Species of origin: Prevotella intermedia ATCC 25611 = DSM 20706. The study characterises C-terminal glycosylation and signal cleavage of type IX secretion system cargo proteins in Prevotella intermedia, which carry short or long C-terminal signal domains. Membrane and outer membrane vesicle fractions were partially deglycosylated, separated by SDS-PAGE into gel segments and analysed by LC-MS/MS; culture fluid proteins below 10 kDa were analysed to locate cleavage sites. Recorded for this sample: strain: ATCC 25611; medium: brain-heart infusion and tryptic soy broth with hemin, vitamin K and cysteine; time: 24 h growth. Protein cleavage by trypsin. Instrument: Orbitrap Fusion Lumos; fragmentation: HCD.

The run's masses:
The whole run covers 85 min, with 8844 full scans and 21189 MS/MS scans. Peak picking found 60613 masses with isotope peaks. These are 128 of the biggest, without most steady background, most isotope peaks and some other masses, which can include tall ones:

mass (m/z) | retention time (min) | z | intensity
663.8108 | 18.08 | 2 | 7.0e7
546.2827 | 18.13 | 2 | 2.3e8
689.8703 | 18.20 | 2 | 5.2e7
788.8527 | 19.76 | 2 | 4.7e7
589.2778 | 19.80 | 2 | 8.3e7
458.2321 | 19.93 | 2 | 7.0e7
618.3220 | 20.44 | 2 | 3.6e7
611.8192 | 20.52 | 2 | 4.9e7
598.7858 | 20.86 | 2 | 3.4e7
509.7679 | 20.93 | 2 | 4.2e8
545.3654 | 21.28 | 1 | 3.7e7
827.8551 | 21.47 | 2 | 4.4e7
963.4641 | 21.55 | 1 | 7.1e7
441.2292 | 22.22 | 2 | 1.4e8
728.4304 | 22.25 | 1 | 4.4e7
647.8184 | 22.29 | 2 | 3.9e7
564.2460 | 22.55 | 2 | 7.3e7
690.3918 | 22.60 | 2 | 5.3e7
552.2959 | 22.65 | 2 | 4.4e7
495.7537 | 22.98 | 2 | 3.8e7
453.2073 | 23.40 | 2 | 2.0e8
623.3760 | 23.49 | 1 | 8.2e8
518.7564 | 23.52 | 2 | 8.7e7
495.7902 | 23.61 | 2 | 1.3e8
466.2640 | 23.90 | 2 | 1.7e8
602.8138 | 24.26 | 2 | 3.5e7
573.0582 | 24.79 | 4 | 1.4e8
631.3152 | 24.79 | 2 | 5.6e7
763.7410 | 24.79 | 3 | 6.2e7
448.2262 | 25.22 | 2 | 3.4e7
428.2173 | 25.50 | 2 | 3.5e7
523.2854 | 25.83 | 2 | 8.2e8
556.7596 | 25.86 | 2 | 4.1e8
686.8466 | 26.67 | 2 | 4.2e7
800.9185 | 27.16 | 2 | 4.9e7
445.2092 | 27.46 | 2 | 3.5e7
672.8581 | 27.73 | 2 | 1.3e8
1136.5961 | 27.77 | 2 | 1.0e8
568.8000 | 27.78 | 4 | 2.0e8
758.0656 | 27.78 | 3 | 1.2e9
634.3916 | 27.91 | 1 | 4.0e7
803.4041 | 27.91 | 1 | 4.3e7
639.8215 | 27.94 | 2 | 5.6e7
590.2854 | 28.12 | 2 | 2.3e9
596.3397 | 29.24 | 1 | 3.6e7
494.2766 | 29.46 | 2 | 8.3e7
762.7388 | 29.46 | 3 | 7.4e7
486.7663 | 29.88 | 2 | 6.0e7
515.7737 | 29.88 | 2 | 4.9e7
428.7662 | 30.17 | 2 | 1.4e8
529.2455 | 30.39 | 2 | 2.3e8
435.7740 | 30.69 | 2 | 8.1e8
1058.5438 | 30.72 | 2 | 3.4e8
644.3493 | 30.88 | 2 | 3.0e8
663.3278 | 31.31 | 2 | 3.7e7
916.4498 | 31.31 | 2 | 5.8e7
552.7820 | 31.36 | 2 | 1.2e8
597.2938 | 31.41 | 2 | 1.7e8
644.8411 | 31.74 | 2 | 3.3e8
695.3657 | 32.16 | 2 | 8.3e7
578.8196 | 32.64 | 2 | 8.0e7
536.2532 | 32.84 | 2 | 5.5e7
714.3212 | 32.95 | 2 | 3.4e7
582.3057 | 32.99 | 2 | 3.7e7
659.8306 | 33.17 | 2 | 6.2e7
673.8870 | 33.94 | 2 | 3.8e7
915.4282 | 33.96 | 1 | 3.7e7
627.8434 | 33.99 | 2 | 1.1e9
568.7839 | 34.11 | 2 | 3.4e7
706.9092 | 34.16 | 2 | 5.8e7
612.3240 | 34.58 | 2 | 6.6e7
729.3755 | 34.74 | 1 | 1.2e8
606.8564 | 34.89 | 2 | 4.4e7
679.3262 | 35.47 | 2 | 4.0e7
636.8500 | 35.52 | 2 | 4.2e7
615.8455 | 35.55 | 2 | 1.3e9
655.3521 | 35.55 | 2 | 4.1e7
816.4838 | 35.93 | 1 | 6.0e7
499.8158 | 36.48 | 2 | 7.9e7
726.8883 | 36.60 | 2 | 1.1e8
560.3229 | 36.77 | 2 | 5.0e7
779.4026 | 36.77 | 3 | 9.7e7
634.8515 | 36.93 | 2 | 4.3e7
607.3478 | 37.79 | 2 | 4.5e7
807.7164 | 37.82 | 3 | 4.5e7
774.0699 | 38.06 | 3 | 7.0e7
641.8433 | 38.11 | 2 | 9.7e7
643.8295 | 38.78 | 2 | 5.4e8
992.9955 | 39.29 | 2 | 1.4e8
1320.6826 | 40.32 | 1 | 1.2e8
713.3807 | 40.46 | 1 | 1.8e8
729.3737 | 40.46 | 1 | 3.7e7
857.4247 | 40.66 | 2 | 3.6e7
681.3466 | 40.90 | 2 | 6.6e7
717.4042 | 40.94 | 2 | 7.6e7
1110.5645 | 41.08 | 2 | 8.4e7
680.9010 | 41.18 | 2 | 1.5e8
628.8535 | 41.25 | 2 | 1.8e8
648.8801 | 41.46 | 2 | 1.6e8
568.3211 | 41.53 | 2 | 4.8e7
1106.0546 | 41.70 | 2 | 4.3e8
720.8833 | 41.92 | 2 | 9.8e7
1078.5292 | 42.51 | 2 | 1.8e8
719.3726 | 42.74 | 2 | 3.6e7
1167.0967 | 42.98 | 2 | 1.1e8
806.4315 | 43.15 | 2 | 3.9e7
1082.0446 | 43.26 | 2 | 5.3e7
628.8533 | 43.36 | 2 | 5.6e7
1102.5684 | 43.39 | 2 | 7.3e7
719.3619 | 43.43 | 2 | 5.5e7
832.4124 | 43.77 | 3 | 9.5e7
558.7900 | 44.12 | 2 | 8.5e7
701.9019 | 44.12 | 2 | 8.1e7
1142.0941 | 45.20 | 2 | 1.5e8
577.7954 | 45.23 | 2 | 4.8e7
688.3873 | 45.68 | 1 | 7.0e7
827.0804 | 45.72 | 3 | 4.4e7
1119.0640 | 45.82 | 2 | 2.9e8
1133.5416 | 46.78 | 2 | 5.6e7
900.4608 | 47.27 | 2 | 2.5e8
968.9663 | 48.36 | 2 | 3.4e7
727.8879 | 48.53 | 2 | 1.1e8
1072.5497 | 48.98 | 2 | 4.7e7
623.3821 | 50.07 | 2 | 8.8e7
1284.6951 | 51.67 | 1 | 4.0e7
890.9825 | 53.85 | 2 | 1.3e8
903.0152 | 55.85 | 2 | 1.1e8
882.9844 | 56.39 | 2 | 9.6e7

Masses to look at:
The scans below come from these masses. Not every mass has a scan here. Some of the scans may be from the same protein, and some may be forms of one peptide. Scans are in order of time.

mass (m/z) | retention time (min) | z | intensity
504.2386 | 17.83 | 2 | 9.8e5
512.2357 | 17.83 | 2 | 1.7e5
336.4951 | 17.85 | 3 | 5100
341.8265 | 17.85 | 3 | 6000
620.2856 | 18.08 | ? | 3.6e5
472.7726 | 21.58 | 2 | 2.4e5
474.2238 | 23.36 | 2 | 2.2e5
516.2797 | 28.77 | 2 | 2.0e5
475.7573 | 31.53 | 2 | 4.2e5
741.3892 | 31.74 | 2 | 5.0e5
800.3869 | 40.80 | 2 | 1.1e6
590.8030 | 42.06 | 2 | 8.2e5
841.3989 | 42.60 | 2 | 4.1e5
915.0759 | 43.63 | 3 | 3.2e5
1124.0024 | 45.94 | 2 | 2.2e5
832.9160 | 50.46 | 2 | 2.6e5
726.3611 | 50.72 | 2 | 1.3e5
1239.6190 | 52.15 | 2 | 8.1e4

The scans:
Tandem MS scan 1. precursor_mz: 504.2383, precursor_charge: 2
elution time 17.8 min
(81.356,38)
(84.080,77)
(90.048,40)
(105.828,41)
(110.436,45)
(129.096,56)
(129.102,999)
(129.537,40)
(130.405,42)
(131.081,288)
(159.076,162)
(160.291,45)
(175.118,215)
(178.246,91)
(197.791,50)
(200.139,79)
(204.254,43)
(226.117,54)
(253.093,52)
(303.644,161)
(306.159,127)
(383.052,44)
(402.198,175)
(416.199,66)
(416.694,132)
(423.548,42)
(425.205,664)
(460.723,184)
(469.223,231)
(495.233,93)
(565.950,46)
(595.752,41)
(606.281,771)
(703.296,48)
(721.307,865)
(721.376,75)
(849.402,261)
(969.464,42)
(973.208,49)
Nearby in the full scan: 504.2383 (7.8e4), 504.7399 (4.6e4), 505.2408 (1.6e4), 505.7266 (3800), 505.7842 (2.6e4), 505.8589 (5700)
Proposed sequence: SAKDHYMR
Assignment confidence: 0.99
Runners-up: n/a
What each peak is: {"84.080": "K-NH3 immonium", "131.081": "a2", "159.076": "b2", "175.118": "y1", "200.139": "internal-AK", "253.093": "internal-DH", "303.644": "y4++", "306.159": "y2", "402.198": "b4", "416.199": "y6-H2O++", "416.694": "y6-NH3++", "425.205": "y6++", "460.723": "y7++", "469.223": "y3", "495.233": "prec-H2O++", "606.281": "y4", "703.296": "y5-H2O", "721.307": "y5", "849.402": "y6"}

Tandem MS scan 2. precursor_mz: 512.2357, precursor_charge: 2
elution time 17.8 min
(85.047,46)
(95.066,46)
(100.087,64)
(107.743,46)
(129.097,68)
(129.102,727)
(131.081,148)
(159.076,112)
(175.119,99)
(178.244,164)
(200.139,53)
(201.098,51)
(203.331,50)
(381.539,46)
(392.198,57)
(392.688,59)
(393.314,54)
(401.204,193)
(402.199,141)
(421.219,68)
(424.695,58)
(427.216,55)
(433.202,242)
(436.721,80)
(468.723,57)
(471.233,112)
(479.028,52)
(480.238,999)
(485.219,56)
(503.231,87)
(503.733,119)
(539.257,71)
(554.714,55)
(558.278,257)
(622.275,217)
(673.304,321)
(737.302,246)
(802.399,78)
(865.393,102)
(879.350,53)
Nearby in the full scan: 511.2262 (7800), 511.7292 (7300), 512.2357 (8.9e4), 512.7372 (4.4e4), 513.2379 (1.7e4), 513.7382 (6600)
Relative to scan 1, the neutral mass is about 15.99 Da heavier. The peaks in common include that scan's b2, b4 and y1. Shifted by that mass, divided by the ion's charge: scan 1's y3 to 485.219, y4 to 622.275, y5 to 737.302, y6 to 865.393, y6++ to 433.202.
Proposed sequence: SAKDHYM[Oxidation]R
Assignment confidence: 0.99
Runners-up: n/a
What each peak is: {"131.081": "a2", "159.076": "b2", "175.119": "y1", "401.204": "y6-CH4SO++", "402.199": "b4", "421.219": "y3-CH4SO", "433.202": "y6++", "436.721": "y7-CH4SO++", "468.723": "y7++", "480.238": "prec-CH4SO++", "485.219": "y3", "503.231": "prec-H2O++", "539.257": "b5", "558.278": "y4-CH4SO", "622.275": "y4", "673.304": "y5-CH4SO", "737.302": "y5", "865.393": "y6"}

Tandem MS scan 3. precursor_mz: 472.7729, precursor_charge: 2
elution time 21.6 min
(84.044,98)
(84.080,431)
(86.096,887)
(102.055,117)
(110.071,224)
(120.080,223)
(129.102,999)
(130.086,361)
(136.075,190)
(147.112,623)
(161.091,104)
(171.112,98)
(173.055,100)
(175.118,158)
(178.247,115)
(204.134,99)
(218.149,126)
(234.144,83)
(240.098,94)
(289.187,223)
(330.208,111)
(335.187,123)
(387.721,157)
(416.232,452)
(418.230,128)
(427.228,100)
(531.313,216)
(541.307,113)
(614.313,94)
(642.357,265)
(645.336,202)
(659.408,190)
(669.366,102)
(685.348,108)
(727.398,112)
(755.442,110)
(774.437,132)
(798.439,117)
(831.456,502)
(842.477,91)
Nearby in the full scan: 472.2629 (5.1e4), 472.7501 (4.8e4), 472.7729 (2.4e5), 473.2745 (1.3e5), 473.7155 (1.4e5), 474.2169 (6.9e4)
Proposed sequence: none found

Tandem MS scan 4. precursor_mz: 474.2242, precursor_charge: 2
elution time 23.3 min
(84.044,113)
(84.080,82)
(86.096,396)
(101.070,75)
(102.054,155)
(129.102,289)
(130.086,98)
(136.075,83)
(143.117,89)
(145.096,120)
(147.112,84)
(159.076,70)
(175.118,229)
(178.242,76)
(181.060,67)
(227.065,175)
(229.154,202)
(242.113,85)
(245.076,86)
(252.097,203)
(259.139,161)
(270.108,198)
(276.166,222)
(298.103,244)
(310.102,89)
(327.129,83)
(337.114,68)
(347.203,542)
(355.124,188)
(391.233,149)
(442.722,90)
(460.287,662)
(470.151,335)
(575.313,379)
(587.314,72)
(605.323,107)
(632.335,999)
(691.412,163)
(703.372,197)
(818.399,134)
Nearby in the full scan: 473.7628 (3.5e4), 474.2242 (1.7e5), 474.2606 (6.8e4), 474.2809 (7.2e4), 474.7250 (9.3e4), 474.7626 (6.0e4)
Proposed sequence: EDAGDLATR
Assignment confidence: 0.99
Runners-up: n/a
What each peak is: {"84.044": "E-H2O immonium", "86.096": "L/I immonium", "102.054": "a1", "175.118": "y1", "227.065": "b2-H2O", "245.076": "b2", "259.139": "y2-NH3", "276.166": "y2", "298.103": "b3-H2O", "347.203": "y3", "355.124": "b4-H2O", "460.287": "y4", "470.151": "b5-H2O", "575.313": "y5", "632.335": "y6", "703.372": "y7", "818.399": "y8"}

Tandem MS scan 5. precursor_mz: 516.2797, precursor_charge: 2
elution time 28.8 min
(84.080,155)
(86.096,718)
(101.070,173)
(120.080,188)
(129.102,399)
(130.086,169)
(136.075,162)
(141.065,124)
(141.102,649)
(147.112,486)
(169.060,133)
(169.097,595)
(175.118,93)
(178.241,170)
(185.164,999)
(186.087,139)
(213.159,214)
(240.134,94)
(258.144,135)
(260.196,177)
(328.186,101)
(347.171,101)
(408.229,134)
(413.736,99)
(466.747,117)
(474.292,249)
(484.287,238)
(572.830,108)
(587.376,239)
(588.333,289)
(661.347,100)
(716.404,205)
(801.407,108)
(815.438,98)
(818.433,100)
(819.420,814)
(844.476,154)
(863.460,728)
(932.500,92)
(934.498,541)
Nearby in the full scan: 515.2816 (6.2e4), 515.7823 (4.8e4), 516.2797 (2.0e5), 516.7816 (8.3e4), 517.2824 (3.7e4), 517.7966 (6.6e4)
Proposed sequence: PAFQAQLEK
Assignment confidence: 0.99
Runners-up: n/a
What each peak is: {"84.080": "K-NH3 immonium", "86.096": "L/I immonium", "101.070": "Q immonium", "120.080": "F immonium", "129.102": "y1-H2O", "130.086": "y1-NH3", "141.102": "a2", "147.112": "y1", "169.097": "b2", "258.144": "y2-H2O", "347.171": "internal-AFQ", "588.333": "y5", "863.460": "y7", "934.498": "y8"}

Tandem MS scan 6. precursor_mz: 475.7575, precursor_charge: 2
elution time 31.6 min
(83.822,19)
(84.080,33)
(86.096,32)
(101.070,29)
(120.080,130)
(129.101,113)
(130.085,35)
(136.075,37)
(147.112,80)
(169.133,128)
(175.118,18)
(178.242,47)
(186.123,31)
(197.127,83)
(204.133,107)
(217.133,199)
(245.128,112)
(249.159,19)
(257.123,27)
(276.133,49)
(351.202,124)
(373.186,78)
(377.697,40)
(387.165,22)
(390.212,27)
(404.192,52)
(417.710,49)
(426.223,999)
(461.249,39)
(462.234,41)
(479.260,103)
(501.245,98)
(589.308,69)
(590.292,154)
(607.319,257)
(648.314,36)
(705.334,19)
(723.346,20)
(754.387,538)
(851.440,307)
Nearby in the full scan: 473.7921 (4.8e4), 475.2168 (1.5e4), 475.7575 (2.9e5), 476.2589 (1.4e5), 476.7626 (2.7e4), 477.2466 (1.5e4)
Proposed sequence: VPFQQFGK
Assignment confidence: 0.99
Runners-up: n/a
What each peak is: {"84.080": "K-NH3 immonium", "101.070": "Q immonium", "120.080": "F immonium", "129.101": "y1-H2O", "130.085": "y1-NH3", "147.112": "y1", "169.133": "a2", "186.123": "y2-H2O", "197.127": "b2", "204.133": "y2", "217.133": "internal-PF-CO", "245.128": "internal-PF", "257.123": "internal-QQ", "276.133": "internal-FQ", "351.202": "y3", "373.186": "internal-PFQ", "377.697": "y6++", "404.192": "internal-FQQ", "417.710": "y7-NH3++", "426.223": "y7++", "461.249": "y4-H2O", "462.234": "y4-NH3", "479.260": "y4", "501.245": "internal-PFQQ", "590.292": "y5-NH3", "607.319": "y5", "648.314": "internal-PFQQF", "705.334": "internal-PFQQFG", "754.387": "y6", "851.440": "y7"}

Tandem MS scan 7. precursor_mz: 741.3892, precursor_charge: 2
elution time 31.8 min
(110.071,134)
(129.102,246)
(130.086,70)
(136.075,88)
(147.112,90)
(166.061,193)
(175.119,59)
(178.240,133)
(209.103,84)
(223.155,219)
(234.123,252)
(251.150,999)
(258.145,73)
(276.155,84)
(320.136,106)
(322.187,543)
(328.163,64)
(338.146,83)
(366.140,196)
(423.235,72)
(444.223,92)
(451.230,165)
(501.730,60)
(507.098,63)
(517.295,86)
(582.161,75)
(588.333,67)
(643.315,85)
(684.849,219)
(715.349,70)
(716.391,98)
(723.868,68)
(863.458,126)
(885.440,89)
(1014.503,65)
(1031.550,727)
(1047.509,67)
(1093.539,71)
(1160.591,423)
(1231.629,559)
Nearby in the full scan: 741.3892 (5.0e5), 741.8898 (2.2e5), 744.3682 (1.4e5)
Proposed sequence: no confident match

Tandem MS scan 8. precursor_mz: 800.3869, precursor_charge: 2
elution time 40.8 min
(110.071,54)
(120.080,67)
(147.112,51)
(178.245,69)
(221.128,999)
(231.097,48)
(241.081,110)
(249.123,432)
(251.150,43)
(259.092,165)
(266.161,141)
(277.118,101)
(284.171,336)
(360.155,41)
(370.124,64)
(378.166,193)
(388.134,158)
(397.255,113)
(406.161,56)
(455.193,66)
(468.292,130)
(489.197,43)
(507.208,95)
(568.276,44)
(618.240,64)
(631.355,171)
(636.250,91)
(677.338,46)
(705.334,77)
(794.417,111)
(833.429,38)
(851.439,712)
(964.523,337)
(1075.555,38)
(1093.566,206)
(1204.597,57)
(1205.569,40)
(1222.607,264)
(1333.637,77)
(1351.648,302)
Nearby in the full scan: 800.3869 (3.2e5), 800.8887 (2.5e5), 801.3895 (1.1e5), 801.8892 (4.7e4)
Proposed sequence: TFEEEIGYYALHK
Assignment confidence: 0.99
Runners-up: n/a
What each peak is: {"110.071": "H immonium", "120.080": "F immonium", "147.112": "y1", "221.128": "a2", "231.097": "internal-EE-CO", "241.081": "internal-EE-H2O", "249.123": "b2", "251.150": "internal-LH", "259.092": "internal-EE", "266.161": "y2-H2O", "277.118": "internal-FE", "284.171": "y2", "360.155": "b3-H2O", "370.124": "internal-EEE-H2O", "378.166": "b3", "388.134": "internal-EEE", "397.255": "y3", "406.161": "internal-FEE", "455.193": "internal-GYYA", "468.292": "y4", "489.197": "b4-H2O", "507.208": "b4", "618.240": "b5-H2O", "631.355": "y5", "636.250": "b5", "794.417": "y6", "851.439": "y7", "964.523": "y8", "1075.555": "y9-H2O", "1093.566": "y9", "1204.597": "y10-H2O", "1222.607": "y10", "1333.637": "y11-H2O", "1351.648": "y11"}

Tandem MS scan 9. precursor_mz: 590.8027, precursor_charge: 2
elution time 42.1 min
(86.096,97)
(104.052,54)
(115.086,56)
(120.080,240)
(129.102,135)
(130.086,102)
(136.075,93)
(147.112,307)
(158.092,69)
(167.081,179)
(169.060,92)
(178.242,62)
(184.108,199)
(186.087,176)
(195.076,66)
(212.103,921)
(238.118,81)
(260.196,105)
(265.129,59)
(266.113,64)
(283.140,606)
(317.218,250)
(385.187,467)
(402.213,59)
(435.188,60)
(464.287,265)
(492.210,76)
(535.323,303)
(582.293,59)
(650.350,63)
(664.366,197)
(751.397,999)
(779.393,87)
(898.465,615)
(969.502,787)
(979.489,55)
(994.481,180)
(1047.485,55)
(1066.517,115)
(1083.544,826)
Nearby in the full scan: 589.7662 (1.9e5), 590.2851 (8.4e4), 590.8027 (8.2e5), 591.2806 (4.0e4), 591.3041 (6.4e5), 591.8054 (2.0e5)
Proposed sequence: PNAFSEAFGIK
Assignment confidence: 0.99
Runners-up: n/a
What each peak is: {"86.096": "L/I immonium", "120.080": "F immonium", "129.102": "y1-H2O", "130.086": "y1-NH3", "147.112": "y1", "158.092": "internal-NA-CO", "184.108": "a2", "186.087": "internal-NA", "195.076": "b2-NH3", "212.103": "b2", "260.196": "y2", "265.129": "b3-H2O", "266.113": "b3-NH3", "283.140": "b3", "317.218": "y3", "435.188": "internal-AFSE", "464.287": "y4", "535.323": "y5", "582.293": "prec-NH3++", "664.366": "y6", "751.397": "y7", "898.465": "y8", "969.502": "y9", "1066.517": "y10-NH3", "1083.544": "y10"}

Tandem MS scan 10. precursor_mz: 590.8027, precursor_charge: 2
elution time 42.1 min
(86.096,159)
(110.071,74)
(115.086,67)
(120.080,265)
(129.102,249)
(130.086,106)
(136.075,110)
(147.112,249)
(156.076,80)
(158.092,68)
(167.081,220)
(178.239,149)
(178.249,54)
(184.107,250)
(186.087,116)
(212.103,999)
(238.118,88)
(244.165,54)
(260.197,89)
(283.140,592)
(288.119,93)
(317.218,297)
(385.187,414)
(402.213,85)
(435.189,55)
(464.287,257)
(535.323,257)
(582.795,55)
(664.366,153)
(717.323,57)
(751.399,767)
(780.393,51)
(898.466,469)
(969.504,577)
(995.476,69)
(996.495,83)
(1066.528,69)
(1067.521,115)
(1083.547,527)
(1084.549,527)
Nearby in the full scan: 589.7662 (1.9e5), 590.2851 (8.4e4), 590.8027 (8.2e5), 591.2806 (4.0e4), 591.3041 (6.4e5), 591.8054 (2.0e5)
The same precursor as scan 9 and at about the same time. Shared peaks include that scan's y3, y4, y5, y6, y7, y8, y9 and y10.
Proposed sequence: PNAFSEAFGIK
Assignment confidence: 0.99
Runners-up: n/a
What each peak is: {"86.096": "L/I immonium", "120.080": "F immonium", "129.102": "y1-H2O", "130.086": "y1-NH3", "147.112": "y1", "158.092": "internal-NA-CO", "184.107": "a2", "186.087": "internal-NA", "212.103": "b2", "260.197": "y2", "283.140": "b3", "288.119": "internal-SEA", "317.218": "y3", "435.189": "internal-AFSE", "464.287": "y4", "535.323": "y5", "664.366": "y6", "717.323": "b7", "751.399": "y7", "898.466": "y8", "969.504": "y9", "1066.528": "y10-NH3", "1083.547": "y10", "1084.549": "y10 M+1"}

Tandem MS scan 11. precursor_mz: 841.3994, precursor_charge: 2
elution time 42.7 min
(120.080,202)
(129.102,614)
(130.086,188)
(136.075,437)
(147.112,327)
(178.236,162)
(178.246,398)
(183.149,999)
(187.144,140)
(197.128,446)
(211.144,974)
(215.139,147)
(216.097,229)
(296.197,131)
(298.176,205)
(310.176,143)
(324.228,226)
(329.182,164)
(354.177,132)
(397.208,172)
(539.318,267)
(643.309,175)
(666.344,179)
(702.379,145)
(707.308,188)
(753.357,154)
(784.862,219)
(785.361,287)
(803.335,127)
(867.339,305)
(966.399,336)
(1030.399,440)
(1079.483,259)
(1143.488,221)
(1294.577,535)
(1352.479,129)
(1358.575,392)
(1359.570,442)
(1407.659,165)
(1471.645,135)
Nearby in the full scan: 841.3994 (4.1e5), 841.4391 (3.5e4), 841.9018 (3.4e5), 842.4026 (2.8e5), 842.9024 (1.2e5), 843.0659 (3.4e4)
Proposed sequence: LPISQLYC[Carbamidomethyl]YM[Oxidation]SYK
Assignment confidence: 0.99
Runners-up: n/a
What each peak is: {"129.102": "y1-H2O", "130.086": "y1-NH3", "136.075": "Y immonium", "147.112": "y1", "183.149": "a2", "211.144": "b2", "216.097": "internal-SQ", "298.176": "internal-PIS", "310.176": "y2", "324.228": "b3", "329.182": "internal-ISQ", "397.208": "y3", "539.318": "b5", "643.309": "y5-CH4SO", "702.379": "internal-PISQLY", "707.308": "y5", "784.862": "y12++", "785.361": "y12++ M+1", "803.335": "y6-CH4SO", "867.339": "y6", "966.399": "y7-CH4SO", "1030.399": "y7", "1079.483": "y8-CH4SO", "1143.488": "y8", "1294.577": "y10-CH4SO", "1358.575": "y10", "1359.570": "y10 M+1", "1407.659": "y11-CH4SO", "1471.645": "y11"}

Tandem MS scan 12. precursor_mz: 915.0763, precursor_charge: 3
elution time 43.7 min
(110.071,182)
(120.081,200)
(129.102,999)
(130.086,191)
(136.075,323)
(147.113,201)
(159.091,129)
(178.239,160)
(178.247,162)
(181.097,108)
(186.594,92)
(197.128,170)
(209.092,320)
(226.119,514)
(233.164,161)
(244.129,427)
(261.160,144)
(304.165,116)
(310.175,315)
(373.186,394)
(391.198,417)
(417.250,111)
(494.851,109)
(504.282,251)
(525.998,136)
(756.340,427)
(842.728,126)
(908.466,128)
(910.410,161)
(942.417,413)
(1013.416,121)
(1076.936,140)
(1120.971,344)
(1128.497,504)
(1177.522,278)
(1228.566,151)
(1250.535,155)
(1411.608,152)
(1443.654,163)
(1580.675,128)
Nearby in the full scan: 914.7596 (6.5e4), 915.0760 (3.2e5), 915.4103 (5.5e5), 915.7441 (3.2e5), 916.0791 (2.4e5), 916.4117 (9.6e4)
Proposed sequence: no confident match

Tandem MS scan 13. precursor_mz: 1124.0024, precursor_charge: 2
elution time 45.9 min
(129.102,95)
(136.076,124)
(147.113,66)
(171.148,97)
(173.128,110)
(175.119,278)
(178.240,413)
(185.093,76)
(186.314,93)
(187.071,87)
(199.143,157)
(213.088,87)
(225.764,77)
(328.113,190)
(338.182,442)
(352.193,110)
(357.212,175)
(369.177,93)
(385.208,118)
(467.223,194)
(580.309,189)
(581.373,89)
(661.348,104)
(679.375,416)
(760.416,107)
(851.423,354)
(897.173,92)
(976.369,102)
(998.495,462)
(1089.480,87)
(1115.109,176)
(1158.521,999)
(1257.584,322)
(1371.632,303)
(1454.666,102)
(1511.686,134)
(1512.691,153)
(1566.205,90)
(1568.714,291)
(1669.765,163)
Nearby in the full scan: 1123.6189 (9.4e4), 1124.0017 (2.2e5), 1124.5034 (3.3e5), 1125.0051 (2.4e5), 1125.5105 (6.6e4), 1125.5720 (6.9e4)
Proposed sequence: VVGEETGGM[Oxidation]NVC[Carbamidomethyl]FGDVLEYR
Assignment confidence: 0.99
Runners-up: n/a
What each peak is: {"136.076": "Y immonium", "171.148": "a2", "175.119": "y1", "187.071": "internal-GE", "199.143": "b2", "338.182": "y2", "357.212": "a4", "385.208": "b4", "467.223": "y3", "580.309": "y4", "679.375": "y5", "851.423": "y7", "998.495": "y8", "1089.480": "b11", "1158.521": "y9", "1257.584": "y10", "1371.632": "y11", "1454.666": "y12-CH4SO", "1511.686": "y13-CH4SO", "1512.691": "y13-CH4SO M+1", "1568.714": "y14-CH4SO", "1669.765": "y15-CH4SO"}

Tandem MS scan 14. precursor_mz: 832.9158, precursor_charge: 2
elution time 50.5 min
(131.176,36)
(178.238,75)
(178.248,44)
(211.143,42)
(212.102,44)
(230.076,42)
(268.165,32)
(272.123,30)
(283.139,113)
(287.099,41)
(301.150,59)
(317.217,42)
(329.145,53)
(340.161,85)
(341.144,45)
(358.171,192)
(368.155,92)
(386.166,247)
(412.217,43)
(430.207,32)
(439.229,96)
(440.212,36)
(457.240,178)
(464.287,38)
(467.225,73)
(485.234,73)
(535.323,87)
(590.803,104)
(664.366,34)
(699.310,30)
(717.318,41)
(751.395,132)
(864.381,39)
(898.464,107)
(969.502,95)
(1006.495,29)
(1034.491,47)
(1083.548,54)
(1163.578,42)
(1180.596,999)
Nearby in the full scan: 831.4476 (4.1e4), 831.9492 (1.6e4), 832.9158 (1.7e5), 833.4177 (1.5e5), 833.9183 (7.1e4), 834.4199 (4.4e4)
Compared with scan 9, this peptide measures about 484.23 Da heavier. Shared peaks include scan 9's y3, y4, y5, y6, y7, y8, y9 and y10.
Proposed sequence: VGGDGVPNAFSEAFGIK
Assignment confidence: 0.99
Runners-up: n/a
What each peak is: {"212.102": "internal-PN", "230.076": "internal-GGD", "272.123": "internal-DGV", "283.139": "internal-PNA", "287.099": "internal-GGDG", "301.150": "a4", "317.217": "y3", "329.145": "b4", "358.171": "a5", "368.155": "b5-H2O", "386.166": "b5", "430.207": "internal-PNAF", "457.240": "a6", "464.287": "y4", "467.225": "b6-H2O", "485.234": "b6", "535.323": "y5", "590.803": "y11++", "664.366": "y6", "751.395": "y7", "898.464": "y8", "969.502": "y9", "1083.548": "y10", "1163.578": "y11-NH3", "1180.596": "y11"}

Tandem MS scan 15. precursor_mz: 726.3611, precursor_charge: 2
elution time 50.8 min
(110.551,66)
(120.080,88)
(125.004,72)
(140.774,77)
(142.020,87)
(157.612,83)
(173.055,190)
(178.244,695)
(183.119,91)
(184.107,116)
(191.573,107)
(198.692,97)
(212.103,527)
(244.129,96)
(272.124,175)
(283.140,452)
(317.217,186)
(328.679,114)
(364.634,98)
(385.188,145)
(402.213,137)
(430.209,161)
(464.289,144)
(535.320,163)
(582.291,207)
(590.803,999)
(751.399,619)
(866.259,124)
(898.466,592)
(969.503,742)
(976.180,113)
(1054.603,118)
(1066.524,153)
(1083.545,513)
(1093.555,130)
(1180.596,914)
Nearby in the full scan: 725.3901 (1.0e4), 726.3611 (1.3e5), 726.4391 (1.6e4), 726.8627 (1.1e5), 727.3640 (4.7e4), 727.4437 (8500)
Relative to scan 14, the neutral mass is about 213.11 Da lighter. The peaks in common include that scan's y4, y5, y7, y8, y9, y10, y11 and y11++. Moved by the same mass: scan 14's b5 to 173.055 (b2 here), b6 to 272.124 (b3 here).
Proposed sequence: DGVPNAFSEAFGIK
Assignment confidence: 0.99
Runners-up: n/a
What each peak is: {"120.080": "F immonium", "173.055": "b2", "184.107": "internal-PN-CO", "212.103": "internal-PN", "244.129": "a3", "272.124": "b3", "283.140": "internal-PNA", "317.217": "y3", "430.209": "internal-PNAF", "464.289": "y4", "535.320": "y5", "582.291": "y11-NH3++", "590.803": "y11++", "751.399": "y7", "898.466": "y8", "969.503": "y9", "1066.524": "y10-NH3", "1083.545": "y10", "1180.596": "y11"}

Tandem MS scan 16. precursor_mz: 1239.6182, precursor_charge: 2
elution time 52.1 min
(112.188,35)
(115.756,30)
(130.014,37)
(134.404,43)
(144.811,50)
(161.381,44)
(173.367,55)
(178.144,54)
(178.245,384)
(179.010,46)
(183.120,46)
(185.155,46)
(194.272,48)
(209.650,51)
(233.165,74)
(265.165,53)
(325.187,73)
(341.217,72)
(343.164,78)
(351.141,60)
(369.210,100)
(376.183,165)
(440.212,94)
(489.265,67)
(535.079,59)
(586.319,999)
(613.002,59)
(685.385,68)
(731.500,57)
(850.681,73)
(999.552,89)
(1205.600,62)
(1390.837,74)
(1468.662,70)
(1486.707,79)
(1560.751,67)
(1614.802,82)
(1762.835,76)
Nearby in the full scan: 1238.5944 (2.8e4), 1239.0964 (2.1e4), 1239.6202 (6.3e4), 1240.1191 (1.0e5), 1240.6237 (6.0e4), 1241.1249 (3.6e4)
Proposed sequence: FLSPTGLYLENEDSLNVPLNDK
Assignment confidence: 0.90
Runners-up: n/a
What each peak is: {"233.165": "a2", "325.187": "internal-PLN", "369.210": "internal-PTGL", "376.183": "y3", "440.212": "internal-PLND", "489.265": "y4", "586.319": "y5", "685.385": "y6", "999.552": "y9", "1486.707": "y13", "1762.835": "y15"}

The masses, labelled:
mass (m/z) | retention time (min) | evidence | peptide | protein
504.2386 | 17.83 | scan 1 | SAKDHYMR | PhoC
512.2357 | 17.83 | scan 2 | SAKDHYM[Oxidation]R | PhoC
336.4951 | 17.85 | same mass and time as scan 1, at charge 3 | SAKDHYMR | PhoC
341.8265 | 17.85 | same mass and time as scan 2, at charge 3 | SAKDHYM[Oxidation]R | PhoC
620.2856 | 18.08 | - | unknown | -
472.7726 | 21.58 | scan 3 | unknown | -
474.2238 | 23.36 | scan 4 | EDAGDLATR | PhoC
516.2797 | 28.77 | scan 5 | PAFQAQLEK | PhoC
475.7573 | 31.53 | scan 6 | VPFQQFGK | Peptidase S41 (A0A2D3LN28)
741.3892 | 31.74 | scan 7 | unknown | -
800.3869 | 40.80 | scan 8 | TFEEEIGYYALHK | fabF
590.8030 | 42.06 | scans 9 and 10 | PNAFSEAFGIK | PhoC
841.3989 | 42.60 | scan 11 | LPISQLYC[Carbamidomethyl]YM[Oxidation]SYK | Peptidase S41 (A0A2D3LN28)
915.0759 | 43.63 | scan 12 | unknown | -
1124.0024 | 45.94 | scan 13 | VVGEETGGM[Oxidation]NVC[Carbamidomethyl]FGDVLEYR | Peptidase S41 (A0A2D3LN28)
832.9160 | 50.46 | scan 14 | VGGDGVPNAFSEAFGIK | PhoC
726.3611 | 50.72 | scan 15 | DGVPNAFSEAFGIK | PhoC
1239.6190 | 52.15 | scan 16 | FLSPTGLYLENEDSLNVPLNDK | Peptidase S41 (A0A2D3LN28)

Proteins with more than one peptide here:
- Scans 1, 2, 4, 5, 9, 10, 14 and 15: 6 peptides of Acid phosphatase (PhoC, O87188). These scans cover residues 90-106, 124-140 and 232-240 of its 263 residues.
- Scans 6, 11, 13 and 16: 4 peptides of Peptidase S41 (CTM46_10725, A0A2D3LN28). These scans cover residues 333-340, 361-382 and 417-449 of its 487 residues.